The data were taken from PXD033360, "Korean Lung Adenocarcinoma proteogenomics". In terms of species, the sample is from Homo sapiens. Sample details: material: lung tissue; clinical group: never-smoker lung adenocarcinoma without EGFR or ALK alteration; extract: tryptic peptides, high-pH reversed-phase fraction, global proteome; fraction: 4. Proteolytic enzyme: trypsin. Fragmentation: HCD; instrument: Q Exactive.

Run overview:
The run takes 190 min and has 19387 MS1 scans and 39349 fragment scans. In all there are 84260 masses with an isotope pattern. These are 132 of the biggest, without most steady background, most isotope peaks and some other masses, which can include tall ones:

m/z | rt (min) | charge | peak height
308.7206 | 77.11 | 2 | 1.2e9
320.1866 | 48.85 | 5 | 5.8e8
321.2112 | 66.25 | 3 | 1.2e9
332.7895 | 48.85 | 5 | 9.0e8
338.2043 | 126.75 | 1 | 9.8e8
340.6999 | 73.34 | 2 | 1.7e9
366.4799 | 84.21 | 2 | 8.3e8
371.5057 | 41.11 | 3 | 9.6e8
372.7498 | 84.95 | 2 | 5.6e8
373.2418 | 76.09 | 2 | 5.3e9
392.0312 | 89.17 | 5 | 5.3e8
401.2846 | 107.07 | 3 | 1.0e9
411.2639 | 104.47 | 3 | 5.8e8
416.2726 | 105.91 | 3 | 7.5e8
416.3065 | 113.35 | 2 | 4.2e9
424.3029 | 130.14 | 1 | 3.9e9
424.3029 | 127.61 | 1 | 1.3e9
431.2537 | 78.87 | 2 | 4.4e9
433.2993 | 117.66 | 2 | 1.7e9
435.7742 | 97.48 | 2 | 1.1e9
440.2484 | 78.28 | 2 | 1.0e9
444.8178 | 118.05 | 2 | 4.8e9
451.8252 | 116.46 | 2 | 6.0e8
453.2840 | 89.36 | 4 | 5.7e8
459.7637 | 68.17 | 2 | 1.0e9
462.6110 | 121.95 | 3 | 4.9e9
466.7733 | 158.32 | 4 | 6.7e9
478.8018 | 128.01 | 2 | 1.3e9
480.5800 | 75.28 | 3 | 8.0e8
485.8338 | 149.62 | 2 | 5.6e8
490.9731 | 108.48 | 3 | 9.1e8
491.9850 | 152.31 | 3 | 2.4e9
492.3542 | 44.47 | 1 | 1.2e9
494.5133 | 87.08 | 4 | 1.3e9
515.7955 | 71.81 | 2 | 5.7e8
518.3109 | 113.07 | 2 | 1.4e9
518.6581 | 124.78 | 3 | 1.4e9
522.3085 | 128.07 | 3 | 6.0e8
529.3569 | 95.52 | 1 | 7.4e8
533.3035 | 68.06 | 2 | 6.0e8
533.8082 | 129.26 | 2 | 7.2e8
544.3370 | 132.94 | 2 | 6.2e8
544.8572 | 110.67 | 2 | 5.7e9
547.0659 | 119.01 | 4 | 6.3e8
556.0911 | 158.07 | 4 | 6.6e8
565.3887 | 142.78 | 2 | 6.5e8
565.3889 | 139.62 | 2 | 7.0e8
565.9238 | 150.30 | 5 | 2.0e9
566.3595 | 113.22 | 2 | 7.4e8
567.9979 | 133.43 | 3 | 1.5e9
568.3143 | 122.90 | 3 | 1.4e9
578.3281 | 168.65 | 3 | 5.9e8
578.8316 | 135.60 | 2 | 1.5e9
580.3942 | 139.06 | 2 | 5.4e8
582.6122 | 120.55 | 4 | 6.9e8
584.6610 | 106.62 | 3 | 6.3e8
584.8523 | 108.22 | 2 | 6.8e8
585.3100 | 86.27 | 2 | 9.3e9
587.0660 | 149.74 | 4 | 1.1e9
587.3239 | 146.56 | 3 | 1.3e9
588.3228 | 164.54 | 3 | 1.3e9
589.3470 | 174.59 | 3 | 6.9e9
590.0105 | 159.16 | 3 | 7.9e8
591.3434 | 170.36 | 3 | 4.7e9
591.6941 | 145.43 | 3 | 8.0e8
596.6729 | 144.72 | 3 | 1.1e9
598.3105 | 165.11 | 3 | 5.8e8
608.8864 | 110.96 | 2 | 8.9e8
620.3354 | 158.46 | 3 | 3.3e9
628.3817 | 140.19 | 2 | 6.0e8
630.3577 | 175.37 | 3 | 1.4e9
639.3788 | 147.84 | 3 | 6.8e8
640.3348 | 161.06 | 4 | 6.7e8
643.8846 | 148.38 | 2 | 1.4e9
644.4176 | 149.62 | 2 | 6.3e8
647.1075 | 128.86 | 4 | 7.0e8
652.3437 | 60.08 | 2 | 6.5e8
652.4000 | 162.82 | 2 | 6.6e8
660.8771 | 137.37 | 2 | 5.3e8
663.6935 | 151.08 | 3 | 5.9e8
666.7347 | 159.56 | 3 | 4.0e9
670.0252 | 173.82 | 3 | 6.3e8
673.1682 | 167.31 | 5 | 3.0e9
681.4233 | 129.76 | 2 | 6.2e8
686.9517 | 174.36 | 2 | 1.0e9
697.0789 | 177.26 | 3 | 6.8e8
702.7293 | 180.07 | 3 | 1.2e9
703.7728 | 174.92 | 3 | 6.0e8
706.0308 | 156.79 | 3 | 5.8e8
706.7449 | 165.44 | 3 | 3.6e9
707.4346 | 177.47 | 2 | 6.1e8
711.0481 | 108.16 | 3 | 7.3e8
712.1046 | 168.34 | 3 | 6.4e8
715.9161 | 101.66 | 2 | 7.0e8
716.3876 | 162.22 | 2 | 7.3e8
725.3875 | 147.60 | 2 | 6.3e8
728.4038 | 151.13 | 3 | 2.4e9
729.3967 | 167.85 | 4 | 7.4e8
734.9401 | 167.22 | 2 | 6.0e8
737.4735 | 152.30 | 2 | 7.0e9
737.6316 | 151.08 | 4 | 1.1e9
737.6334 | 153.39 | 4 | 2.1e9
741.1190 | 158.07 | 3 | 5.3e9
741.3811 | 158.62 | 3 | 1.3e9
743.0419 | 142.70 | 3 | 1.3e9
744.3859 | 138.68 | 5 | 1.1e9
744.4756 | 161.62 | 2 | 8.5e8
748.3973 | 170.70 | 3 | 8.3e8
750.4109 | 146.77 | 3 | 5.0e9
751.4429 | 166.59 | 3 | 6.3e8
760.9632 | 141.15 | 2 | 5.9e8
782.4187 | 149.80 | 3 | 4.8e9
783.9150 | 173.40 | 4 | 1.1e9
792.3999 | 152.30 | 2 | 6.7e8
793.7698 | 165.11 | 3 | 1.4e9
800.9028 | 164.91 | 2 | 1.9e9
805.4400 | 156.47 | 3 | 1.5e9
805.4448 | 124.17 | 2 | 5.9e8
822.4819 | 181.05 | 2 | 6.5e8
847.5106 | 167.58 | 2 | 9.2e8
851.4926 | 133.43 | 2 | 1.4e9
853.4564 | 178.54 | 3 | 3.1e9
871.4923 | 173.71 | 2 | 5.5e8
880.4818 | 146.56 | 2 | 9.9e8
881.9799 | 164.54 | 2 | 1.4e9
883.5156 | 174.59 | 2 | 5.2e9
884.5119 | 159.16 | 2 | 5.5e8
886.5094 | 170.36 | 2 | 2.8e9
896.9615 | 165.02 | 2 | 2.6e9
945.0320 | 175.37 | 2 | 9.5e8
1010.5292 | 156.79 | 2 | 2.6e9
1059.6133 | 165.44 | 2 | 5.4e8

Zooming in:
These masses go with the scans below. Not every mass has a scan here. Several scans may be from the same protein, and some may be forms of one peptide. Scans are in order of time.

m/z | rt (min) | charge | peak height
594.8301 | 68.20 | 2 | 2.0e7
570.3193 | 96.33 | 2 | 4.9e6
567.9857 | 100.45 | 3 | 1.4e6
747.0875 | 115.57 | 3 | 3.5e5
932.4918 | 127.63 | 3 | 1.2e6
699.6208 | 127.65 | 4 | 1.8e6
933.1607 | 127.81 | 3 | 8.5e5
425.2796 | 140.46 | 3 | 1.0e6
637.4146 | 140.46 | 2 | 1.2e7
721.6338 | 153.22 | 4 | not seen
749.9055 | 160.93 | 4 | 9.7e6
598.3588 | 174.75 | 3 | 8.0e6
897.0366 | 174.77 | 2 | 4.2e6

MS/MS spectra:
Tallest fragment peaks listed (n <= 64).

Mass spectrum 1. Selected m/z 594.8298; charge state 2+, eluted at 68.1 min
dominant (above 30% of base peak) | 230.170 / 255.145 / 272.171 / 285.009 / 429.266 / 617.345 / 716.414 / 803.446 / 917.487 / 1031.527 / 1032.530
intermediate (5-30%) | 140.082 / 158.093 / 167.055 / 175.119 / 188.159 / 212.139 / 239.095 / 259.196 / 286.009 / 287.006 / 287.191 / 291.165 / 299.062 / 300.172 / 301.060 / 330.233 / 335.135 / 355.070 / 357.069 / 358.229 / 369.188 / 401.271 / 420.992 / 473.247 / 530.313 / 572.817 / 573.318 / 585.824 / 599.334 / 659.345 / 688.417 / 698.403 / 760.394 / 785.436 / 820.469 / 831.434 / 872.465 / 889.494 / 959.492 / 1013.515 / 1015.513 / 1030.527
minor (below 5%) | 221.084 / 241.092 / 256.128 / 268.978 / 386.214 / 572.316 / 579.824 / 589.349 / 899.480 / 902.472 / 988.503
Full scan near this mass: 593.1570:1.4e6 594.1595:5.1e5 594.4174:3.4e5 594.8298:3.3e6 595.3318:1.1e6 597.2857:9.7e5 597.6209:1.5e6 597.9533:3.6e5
Proposed sequence: (tmt)-GAATSVSNPR, confident
Assignments: 255.145 is y2-17, 617.345 is b5, 230.170 is cleaved tag, 272.171 is y2, 803.446 is b7, 716.414 is b6, 429.266 is b3, 917.487 is b8, 358.229 is b2, 530.313 is b4, 175.119 is y1, 369.188 is y3-17, 585.824 is precursor-18(2+), 599.334 is b5-18, 287.191 is b1, 831.434 is y8, 785.436 is b7-18, 330.233 is a2, 158.093 is y1-17, 659.345 is y6, 889.494 is a8, 760.394 is y7, 688.417 is a6, 698.403 is b6-18, 473.247 is y4, 401.271 is a3, 259.196 is a1, 899.480 is b8-18, 589.349 is a5, 572.316 is y5, 902.472 is y9, 386.214 is y3

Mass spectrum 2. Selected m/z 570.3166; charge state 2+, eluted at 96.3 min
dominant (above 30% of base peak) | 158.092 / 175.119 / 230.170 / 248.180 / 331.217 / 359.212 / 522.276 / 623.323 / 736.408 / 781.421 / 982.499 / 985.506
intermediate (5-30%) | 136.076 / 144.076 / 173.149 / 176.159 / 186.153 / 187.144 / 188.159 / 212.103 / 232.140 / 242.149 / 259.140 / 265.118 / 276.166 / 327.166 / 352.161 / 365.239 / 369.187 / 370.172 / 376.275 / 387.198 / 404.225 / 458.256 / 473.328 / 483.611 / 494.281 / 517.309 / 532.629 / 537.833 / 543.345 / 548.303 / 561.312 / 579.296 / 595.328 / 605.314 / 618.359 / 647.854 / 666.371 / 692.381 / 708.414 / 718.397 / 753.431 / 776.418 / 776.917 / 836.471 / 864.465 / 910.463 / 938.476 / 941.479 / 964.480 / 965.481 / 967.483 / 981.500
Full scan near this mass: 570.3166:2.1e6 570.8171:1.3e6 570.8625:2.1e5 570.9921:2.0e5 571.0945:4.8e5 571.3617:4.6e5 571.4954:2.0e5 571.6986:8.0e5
Proposed sequence: (tmt)-EYTLQTR, confident
Assignments: 230.170 is cleaved tag, 623.323 is b3, 175.119 is y1, 736.408 is b4, 359.212 is b1, 522.276 is b2, 781.421 is y6, 158.092 is y1-17, 331.217 is a1, 864.465 is b5, 605.314 is b3-18, 259.140 is y2-17, 708.414 is a4, 595.328 is a3, 136.076 is immonium Y, 618.359 is y5, 494.281 is a2, 561.312 is precursor-18(2+), 718.397 is b4-18, 276.166 is y2, 387.198 is y3-17, 517.309 is y4, 265.118 is int YT, 836.471 is a5, 242.149 is int LQ, 404.225 is y3

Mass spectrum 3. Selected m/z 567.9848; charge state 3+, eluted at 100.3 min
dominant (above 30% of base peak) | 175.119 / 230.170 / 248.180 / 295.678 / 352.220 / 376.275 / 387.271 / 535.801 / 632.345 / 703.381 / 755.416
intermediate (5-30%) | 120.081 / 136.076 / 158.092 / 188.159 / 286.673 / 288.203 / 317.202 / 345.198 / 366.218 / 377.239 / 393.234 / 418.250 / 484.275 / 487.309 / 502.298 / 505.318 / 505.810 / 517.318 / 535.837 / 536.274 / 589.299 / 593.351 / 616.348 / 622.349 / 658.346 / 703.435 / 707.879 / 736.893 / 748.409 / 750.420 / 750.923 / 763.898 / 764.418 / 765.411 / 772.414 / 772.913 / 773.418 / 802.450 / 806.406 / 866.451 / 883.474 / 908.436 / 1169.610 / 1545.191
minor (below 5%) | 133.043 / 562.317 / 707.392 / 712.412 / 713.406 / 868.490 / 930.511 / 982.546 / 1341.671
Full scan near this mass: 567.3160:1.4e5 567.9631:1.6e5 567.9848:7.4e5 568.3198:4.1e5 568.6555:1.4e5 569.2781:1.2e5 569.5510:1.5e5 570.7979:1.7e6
Proposed sequence: (tmt)-STVDAVQGGRDVLR, confident
Assignments: 230.170 is cleaved tag, 632.345 is b4, 175.119 is y1, 703.381 is b5, 535.801 is y10(2+), 387.271 is y3, 755.416 is y7-17, 658.346 is b11(2+), 883.474 is y8-17, 517.318 is b3, 418.250 is b2, 158.092 is y1-17, 502.298 is y4, 707.879 is b12(2+), 288.203 is y2, 317.202 is b1, 764.418 is b13(2+), 802.450 is b6, 982.546 is y9-17, 930.511 is b7

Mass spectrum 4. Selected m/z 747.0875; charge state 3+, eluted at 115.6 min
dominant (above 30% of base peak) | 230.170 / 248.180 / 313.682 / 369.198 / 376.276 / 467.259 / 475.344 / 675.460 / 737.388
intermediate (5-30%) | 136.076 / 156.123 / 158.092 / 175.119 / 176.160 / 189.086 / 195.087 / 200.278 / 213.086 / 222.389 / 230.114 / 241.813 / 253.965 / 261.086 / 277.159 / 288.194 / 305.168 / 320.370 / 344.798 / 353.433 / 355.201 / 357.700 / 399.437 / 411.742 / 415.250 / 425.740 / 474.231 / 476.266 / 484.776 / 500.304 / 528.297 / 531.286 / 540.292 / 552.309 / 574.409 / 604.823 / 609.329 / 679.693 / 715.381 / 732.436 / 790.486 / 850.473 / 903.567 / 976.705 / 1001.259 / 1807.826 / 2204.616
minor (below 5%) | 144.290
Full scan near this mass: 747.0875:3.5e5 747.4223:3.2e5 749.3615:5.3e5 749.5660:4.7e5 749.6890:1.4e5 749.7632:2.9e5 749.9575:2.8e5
Proposed sequence: (tmt)-GQHGQITQQELDTVVK(tmt), confident
Assignments: 369.198 is b5(2+), 230.170 is cleaved tag, 475.344 is y2, 376.276 is y1, 467.259 is b7-18(2+), 675.460 is y4, 737.388 is b5, 415.250 is b2, 903.567 is y6, 790.486 is y5, 552.309 is b3, 425.740 is b6(2+), 531.286 is b8-18(2+), 609.329 is b4, 850.473 is b6, 476.266 is b7(2+), 574.409 is y3, 540.292 is b8(2+), 305.168 is b4(2+), 230.114 is int TQ, 195.087 is int HG

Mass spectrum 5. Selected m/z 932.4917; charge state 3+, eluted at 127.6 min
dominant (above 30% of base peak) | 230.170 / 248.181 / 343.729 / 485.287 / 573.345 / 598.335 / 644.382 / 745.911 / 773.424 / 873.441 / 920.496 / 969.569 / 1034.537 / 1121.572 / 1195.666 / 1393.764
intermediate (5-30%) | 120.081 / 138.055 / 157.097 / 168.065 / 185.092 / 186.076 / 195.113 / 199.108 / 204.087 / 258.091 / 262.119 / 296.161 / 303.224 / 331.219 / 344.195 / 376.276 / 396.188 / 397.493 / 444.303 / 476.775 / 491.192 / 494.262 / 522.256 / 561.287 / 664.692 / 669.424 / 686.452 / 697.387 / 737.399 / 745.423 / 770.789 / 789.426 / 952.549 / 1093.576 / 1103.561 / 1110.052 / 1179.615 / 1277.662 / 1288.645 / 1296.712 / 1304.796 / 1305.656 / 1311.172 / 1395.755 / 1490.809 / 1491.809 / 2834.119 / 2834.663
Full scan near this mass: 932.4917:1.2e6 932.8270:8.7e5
Proposed sequence: (tmt)-TLEAEFNSPSPPTPEPGEGPRK(tmt), confident
Assignments: 773.424 is b5, 745.911 is y12(2+), 485.287 is y7(2+), 1195.666 is y9, 573.345 is b3, 969.569 is y7, 230.170 is cleaved tag, 1121.572 is b8, 920.496 is b6, 644.382 is b4, 1034.537 is b7, 343.729 is y4(2+), 598.335 is y9(2+), 1393.764 is y11, 296.161 is int PPT, 331.219 is b1, 1305.656 is b10, 697.387 is y11(2+), 686.452 is y4, 444.303 is b2, 737.399 is y12-17(2+), 120.081 is immonium F, 376.276 is y1, 1103.561 is b8-18, 1491.809 is y12 M+1, 522.256 is int PPTPE, 789.426 is y13(2+), 1093.576 is a8, 1490.809 is y12, 669.424 is y4-17, 1277.662 is a10, 195.113 is int PP, 476.775 is y7-17(2+), 1296.712 is y10, 185.092 is int SP, 952.549 is y7-17, 303.224 is a1, 199.108 is int PT, 262.119 is int FN, 157.097 is int SP-28

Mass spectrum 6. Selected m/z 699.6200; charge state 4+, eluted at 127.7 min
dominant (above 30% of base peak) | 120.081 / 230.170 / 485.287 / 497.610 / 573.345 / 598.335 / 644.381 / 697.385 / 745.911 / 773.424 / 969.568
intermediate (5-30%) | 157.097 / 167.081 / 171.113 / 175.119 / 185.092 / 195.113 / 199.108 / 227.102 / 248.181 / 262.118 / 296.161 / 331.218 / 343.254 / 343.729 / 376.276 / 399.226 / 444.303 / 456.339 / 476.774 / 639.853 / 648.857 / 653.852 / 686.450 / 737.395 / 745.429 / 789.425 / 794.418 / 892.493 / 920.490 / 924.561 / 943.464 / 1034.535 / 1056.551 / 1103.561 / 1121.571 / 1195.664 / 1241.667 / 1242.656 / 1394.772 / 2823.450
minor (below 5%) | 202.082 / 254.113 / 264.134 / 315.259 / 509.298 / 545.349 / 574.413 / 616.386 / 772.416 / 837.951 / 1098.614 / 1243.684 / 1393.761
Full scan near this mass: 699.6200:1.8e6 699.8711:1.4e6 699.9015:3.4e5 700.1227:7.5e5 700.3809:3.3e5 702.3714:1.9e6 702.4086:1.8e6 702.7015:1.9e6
The same neutral mass as scan 5, in a different charge state and at about the same time. Shared peaks include that scan's y7, y7(2+), y9, y9(2+), y11, y11(2+), y12(2+) and y13(2+).
Proposed sequence: (tmt)-TLEAEFNSPSPPTPEPGEGPRK(tmt), confident
Assignments: 598.335 is y9(2+), 773.424 is b5, 485.287 is y7(2+), 497.610 is y12(3+), 697.385 is y11(2+), 745.911 is y12(2+), 230.170 is cleaved tag, 644.381 is b4, 573.345 is b3, 120.081 is immonium F, 969.568 is y7, 1034.535 is b7, 1195.664 is y9, 920.490 is b6, 376.276 is y1, 343.729 is y4(2+), 199.108 is int PT, 745.429 is a5, 648.857 is y10(2+), 331.218 is b1, 444.303 is b2, 296.161 is int PPT, 157.097 is int SP-28, 171.113 is int PT-28, 167.081 is int SP-18, 686.450 is y4, 227.102 is int PE, 1121.571 is b8, 185.092 is int SP, 262.118 is int FN, 399.226 is y9(3+), 1103.561 is b8-18, 476.774 is y7-17(2+), 892.493 is a6, 195.113 is int PP, 639.853 is y10-18(2+), 789.425 is y13(2+), 737.395 is y12-17(2+), 1393.761 is y11, 202.082 is int NS, 1098.614 is y8, 545.349 is a3, 616.386 is a4, 837.951 is y14(2+)

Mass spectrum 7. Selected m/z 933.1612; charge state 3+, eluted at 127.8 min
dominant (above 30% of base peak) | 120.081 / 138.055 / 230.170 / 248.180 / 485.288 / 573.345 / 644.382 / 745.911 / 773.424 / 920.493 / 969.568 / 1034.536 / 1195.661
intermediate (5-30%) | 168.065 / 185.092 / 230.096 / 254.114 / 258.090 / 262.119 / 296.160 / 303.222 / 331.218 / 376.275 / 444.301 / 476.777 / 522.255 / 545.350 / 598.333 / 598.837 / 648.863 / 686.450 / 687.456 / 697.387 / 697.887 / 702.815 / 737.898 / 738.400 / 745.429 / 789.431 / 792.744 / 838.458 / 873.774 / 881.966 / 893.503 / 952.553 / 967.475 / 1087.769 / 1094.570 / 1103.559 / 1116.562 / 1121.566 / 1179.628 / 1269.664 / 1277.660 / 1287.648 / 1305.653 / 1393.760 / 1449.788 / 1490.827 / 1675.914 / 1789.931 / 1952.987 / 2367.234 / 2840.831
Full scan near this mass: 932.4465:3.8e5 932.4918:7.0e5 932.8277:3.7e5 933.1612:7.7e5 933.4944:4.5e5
Proposed sequence: (tmt)-TLEAEFNSPSPPTPEPGEGPRK(tmt) at M+2, confident
Assignments: 773.424 is b5, 573.345 is b3, 745.911 is y12(2+), 969.568 is y7, 485.288 is y7(2+), 1034.536 is b7, 644.382 is b4, 230.170 is cleaved tag, 920.493 is b6, 120.081 is immonium F, 1195.661 is y9, 1393.760 is y11, 1121.566 is b8, 331.218 is b1, 1305.653 is b10, 444.301 is b2, 697.887 is y11(2+) M+1, 697.387 is y11(2+), 376.275 is y1, 598.837 is y9(2+) M+1, 598.333 is y9(2+), 687.456 is y4 M+1, 296.160 is int PPT, 1490.827 is y12, 303.222 is a1, 476.777 is y7-17(2+), 1103.559 is b8-18, 185.092 is int SP, 745.429 is a5, 1287.648 is b10-18, 545.350 is a3, 262.119 is int FN, 686.450 is y4, 789.431 is y13(2+), 648.863 is y10(2+), 1277.660 is a10, 522.255 is int PPTPE

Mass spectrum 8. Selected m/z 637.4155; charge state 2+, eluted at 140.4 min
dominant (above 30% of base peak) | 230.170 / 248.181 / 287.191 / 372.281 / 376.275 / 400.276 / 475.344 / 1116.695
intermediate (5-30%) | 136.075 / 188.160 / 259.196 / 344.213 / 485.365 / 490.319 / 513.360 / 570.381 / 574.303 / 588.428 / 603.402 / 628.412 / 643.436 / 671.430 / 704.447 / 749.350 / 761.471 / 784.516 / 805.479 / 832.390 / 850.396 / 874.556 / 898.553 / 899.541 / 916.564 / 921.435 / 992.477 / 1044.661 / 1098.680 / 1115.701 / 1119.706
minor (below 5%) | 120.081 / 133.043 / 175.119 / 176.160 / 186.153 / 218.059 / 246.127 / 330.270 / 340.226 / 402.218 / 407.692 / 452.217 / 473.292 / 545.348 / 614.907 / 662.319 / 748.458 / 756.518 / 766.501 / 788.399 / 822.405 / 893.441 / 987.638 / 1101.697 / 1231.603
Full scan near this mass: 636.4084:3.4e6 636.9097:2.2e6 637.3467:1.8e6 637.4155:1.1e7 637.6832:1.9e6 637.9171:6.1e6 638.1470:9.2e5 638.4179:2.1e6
Proposed sequence: (tmt)-GILGTLNK(tmt), confident
Assignments: 230.170 is cleaved tag, 400.276 is b2, 376.275 is y1, 287.191 is b1, 372.281 is a2, 761.471 is y5, 513.360 is b3, 490.319 is y2, 874.556 is y6, 671.430 is b5, 570.381 is b4, 603.402 is y3, 898.553 is b7, 704.447 is y4, 784.516 is b6, 628.412 is precursor-18(2+), 643.436 is a5, 485.365 is a3, 259.196 is a1, 344.213 is y4-17(2+), 987.638 is y7, 766.501 is b6-18, 473.292 is y2-17, 756.518 is a6

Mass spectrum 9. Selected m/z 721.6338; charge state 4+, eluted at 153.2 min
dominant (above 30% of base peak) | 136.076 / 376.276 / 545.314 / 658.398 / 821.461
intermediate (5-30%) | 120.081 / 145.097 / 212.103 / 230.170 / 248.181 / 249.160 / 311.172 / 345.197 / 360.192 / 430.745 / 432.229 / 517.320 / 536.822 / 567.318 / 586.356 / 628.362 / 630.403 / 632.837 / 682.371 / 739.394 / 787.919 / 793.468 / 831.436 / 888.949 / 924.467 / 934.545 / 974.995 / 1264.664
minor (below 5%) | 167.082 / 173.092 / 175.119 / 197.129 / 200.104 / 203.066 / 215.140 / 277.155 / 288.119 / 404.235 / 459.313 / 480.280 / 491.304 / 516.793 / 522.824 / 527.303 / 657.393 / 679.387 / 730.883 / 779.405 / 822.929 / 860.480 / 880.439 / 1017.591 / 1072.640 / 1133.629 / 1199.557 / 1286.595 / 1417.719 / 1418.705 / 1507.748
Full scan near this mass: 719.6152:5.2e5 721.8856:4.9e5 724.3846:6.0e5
Proposed sequence: (tmt)-DSIIYLTADSPNVMTTFRHDK(tmt) at M+1, confident
Assignments: 658.398 is b4, 545.314 is b3, 821.461 is b5, 136.076 is immonium Y, 376.276 is y1, 787.919 is y11(2+), 230.170 is cleaved tag, 432.229 is b2, 831.436 is y12(2+), 517.320 is a3, 212.103 is int PN, 632.837 is y8(2+), 682.371 is y9(2+), 934.545 is b6, 888.949 is y13(2+), 628.362 is y3, 630.403 is a4, 567.318 is y7(2+), 249.160 is int IY-28, 739.394 is y10(2+), 793.468 is a5, 924.467 is y14(2+), 345.197 is b1, 974.995 is y15(2+), 120.081 is immonium F, 1264.664 is y8, 311.172 is int PNV, 145.097 is int TA-28, 197.129 is int LT-18, 173.092 is int TA, 288.119 is int TAD, 491.304 is y2, 215.140 is int LT, 880.439 is y13-17(2+), 822.929 is y12-17(2+), 527.303 is b3-18, 277.155 is int IY, 779.405 is y11-17(2+), 1133.629 is y7, 404.235 is a2, 1017.591 is b7-18, 203.066 is int DS, 516.793 is y6(2+), 730.883 is y10-17(2+)

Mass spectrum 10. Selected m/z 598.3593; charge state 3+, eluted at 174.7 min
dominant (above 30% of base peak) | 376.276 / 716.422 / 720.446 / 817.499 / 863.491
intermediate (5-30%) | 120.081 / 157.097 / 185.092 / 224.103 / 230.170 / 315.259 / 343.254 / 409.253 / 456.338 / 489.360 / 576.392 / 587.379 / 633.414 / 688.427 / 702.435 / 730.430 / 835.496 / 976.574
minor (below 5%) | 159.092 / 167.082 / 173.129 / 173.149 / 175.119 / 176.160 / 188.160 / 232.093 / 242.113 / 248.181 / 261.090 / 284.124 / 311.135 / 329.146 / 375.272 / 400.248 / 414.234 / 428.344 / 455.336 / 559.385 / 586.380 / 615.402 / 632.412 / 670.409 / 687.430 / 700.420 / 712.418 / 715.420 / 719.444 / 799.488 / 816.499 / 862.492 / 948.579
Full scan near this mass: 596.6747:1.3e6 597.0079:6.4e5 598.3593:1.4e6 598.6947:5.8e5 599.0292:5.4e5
Proposed sequence: (tmt)-LIMEFLPSGSLK(tmt), confident
Assignments: 716.422 is b4, 863.491 is b5, 376.276 is y1, 720.446 is y5, 817.499 is y6, 456.338 is b2, 120.081 is immonium F, 587.379 is b3, 230.170 is cleaved tag, 633.414 is y4, 343.254 is b1, 835.496 is a5, 688.427 is a4, 489.360 is y2, 157.097 is int PS-28, 576.392 is y3, 409.253 is y6(2+), 976.574 is b6, 315.259 is a1, 185.092 is int PS, 702.435 is y5-18, 224.103 is int PSG-18, 799.488 is y6-18, 428.344 is a2, 948.579 is a6, 329.146 is int PSGS, 559.385 is a3, 167.082 is int PS-18, 242.113 is int PSG, 615.402 is y4-18, 400.248 is y6-18(2+), 261.090 is int ME, 232.093 is int SGS

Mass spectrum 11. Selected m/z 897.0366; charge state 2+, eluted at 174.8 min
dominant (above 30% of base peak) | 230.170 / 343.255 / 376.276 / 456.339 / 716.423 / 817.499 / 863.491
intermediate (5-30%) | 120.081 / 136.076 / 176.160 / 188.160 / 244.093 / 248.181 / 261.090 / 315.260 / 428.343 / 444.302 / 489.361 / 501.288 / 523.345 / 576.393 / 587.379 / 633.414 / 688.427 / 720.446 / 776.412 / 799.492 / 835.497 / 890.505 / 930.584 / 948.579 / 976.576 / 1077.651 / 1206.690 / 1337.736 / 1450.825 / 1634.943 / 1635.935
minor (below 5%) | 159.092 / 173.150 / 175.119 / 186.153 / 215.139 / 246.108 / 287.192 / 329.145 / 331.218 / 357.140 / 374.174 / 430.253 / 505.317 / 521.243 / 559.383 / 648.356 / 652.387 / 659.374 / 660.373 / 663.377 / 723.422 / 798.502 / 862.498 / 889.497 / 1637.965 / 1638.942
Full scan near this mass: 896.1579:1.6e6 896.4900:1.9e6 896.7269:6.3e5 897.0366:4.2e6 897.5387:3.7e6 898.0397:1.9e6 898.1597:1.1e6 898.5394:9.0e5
The same neutral mass as scan 10, at another charge and at about the same time. Recurring here: scan 10's b5, b6, y1, y2, y3, y4, y5 and y6.
Proposed sequence: (tmt)-LIMEFLPSGSLK(tmt), confident
Assignments: 230.170 is cleaved tag, 817.499 is y6, 343.255 is b1, 716.423 is b4, 376.276 is y1, 863.491 is b5, 456.339 is b2, 315.260 is a1, 587.379 is b3, 976.576 is b6, 930.584 is y7, 835.497 is a5, 633.414 is y4, 688.427 is a4, 489.361 is y2, 120.081 is immonium F, 1337.736 is y10, 428.343 is a2, 1077.651 is y8, 948.579 is a6, 576.393 is y3, 1206.690 is y9, 1450.825 is y11, 720.446 is y5, 799.492 is y6-18, 261.090 is int ME, 374.174 is int IME, 559.383 is a3, 329.145 is int PSGS, 521.243 is int IMEF

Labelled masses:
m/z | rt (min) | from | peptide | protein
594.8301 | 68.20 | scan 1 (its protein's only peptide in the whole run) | (tmt)-GAATSVSNPR | CMAS (rests on one peptide)
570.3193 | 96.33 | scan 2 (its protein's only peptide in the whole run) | (tmt)-EYTLQTR | LARS2 (rests on one peptide)
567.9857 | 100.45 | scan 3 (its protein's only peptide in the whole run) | (tmt)-STVDAVQGGRDVLR | RNF31 (rests on one peptide)
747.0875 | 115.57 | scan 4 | (tmt)-GQHGQITQQELDTVVK(tmt) | LMAN1
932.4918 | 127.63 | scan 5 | (tmt)-TLEAEFNSPSPPTPEPGEGPRK(tmt) | SHTN1
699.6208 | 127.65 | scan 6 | (tmt)-TLEAEFNSPSPPTPEPGEGPRK(tmt) | SHTN1
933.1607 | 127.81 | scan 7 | (tmt)-TLEAEFNSPSPPTPEPGEGPRK(tmt) at M+2 | SHTN1
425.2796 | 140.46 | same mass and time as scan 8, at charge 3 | (tmt)-GILGTLNK(tmt) | SHTN1
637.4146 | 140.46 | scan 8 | (tmt)-GILGTLNK(tmt) | SHTN1
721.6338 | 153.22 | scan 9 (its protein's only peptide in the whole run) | (tmt)-DSIIYLTADSPNVMTTFRHDK(tmt) at M+1 | TRMT10C (rests on one peptide)
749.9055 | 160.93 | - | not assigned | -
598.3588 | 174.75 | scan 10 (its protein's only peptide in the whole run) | (tmt)-LIMEFLPSGSLK(tmt) | JAK1 (rests on one peptide)
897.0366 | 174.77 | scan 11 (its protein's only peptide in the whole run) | (tmt)-LIMEFLPSGSLK(tmt) | JAK1 (rests on one peptide)

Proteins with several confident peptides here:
- Scans 5, 6, 7 and 8: 2 peptides of Shootin-1 (SHTN1, A0MZ66). These scans cover residues 451-458 and 525-546 of its 631 residues.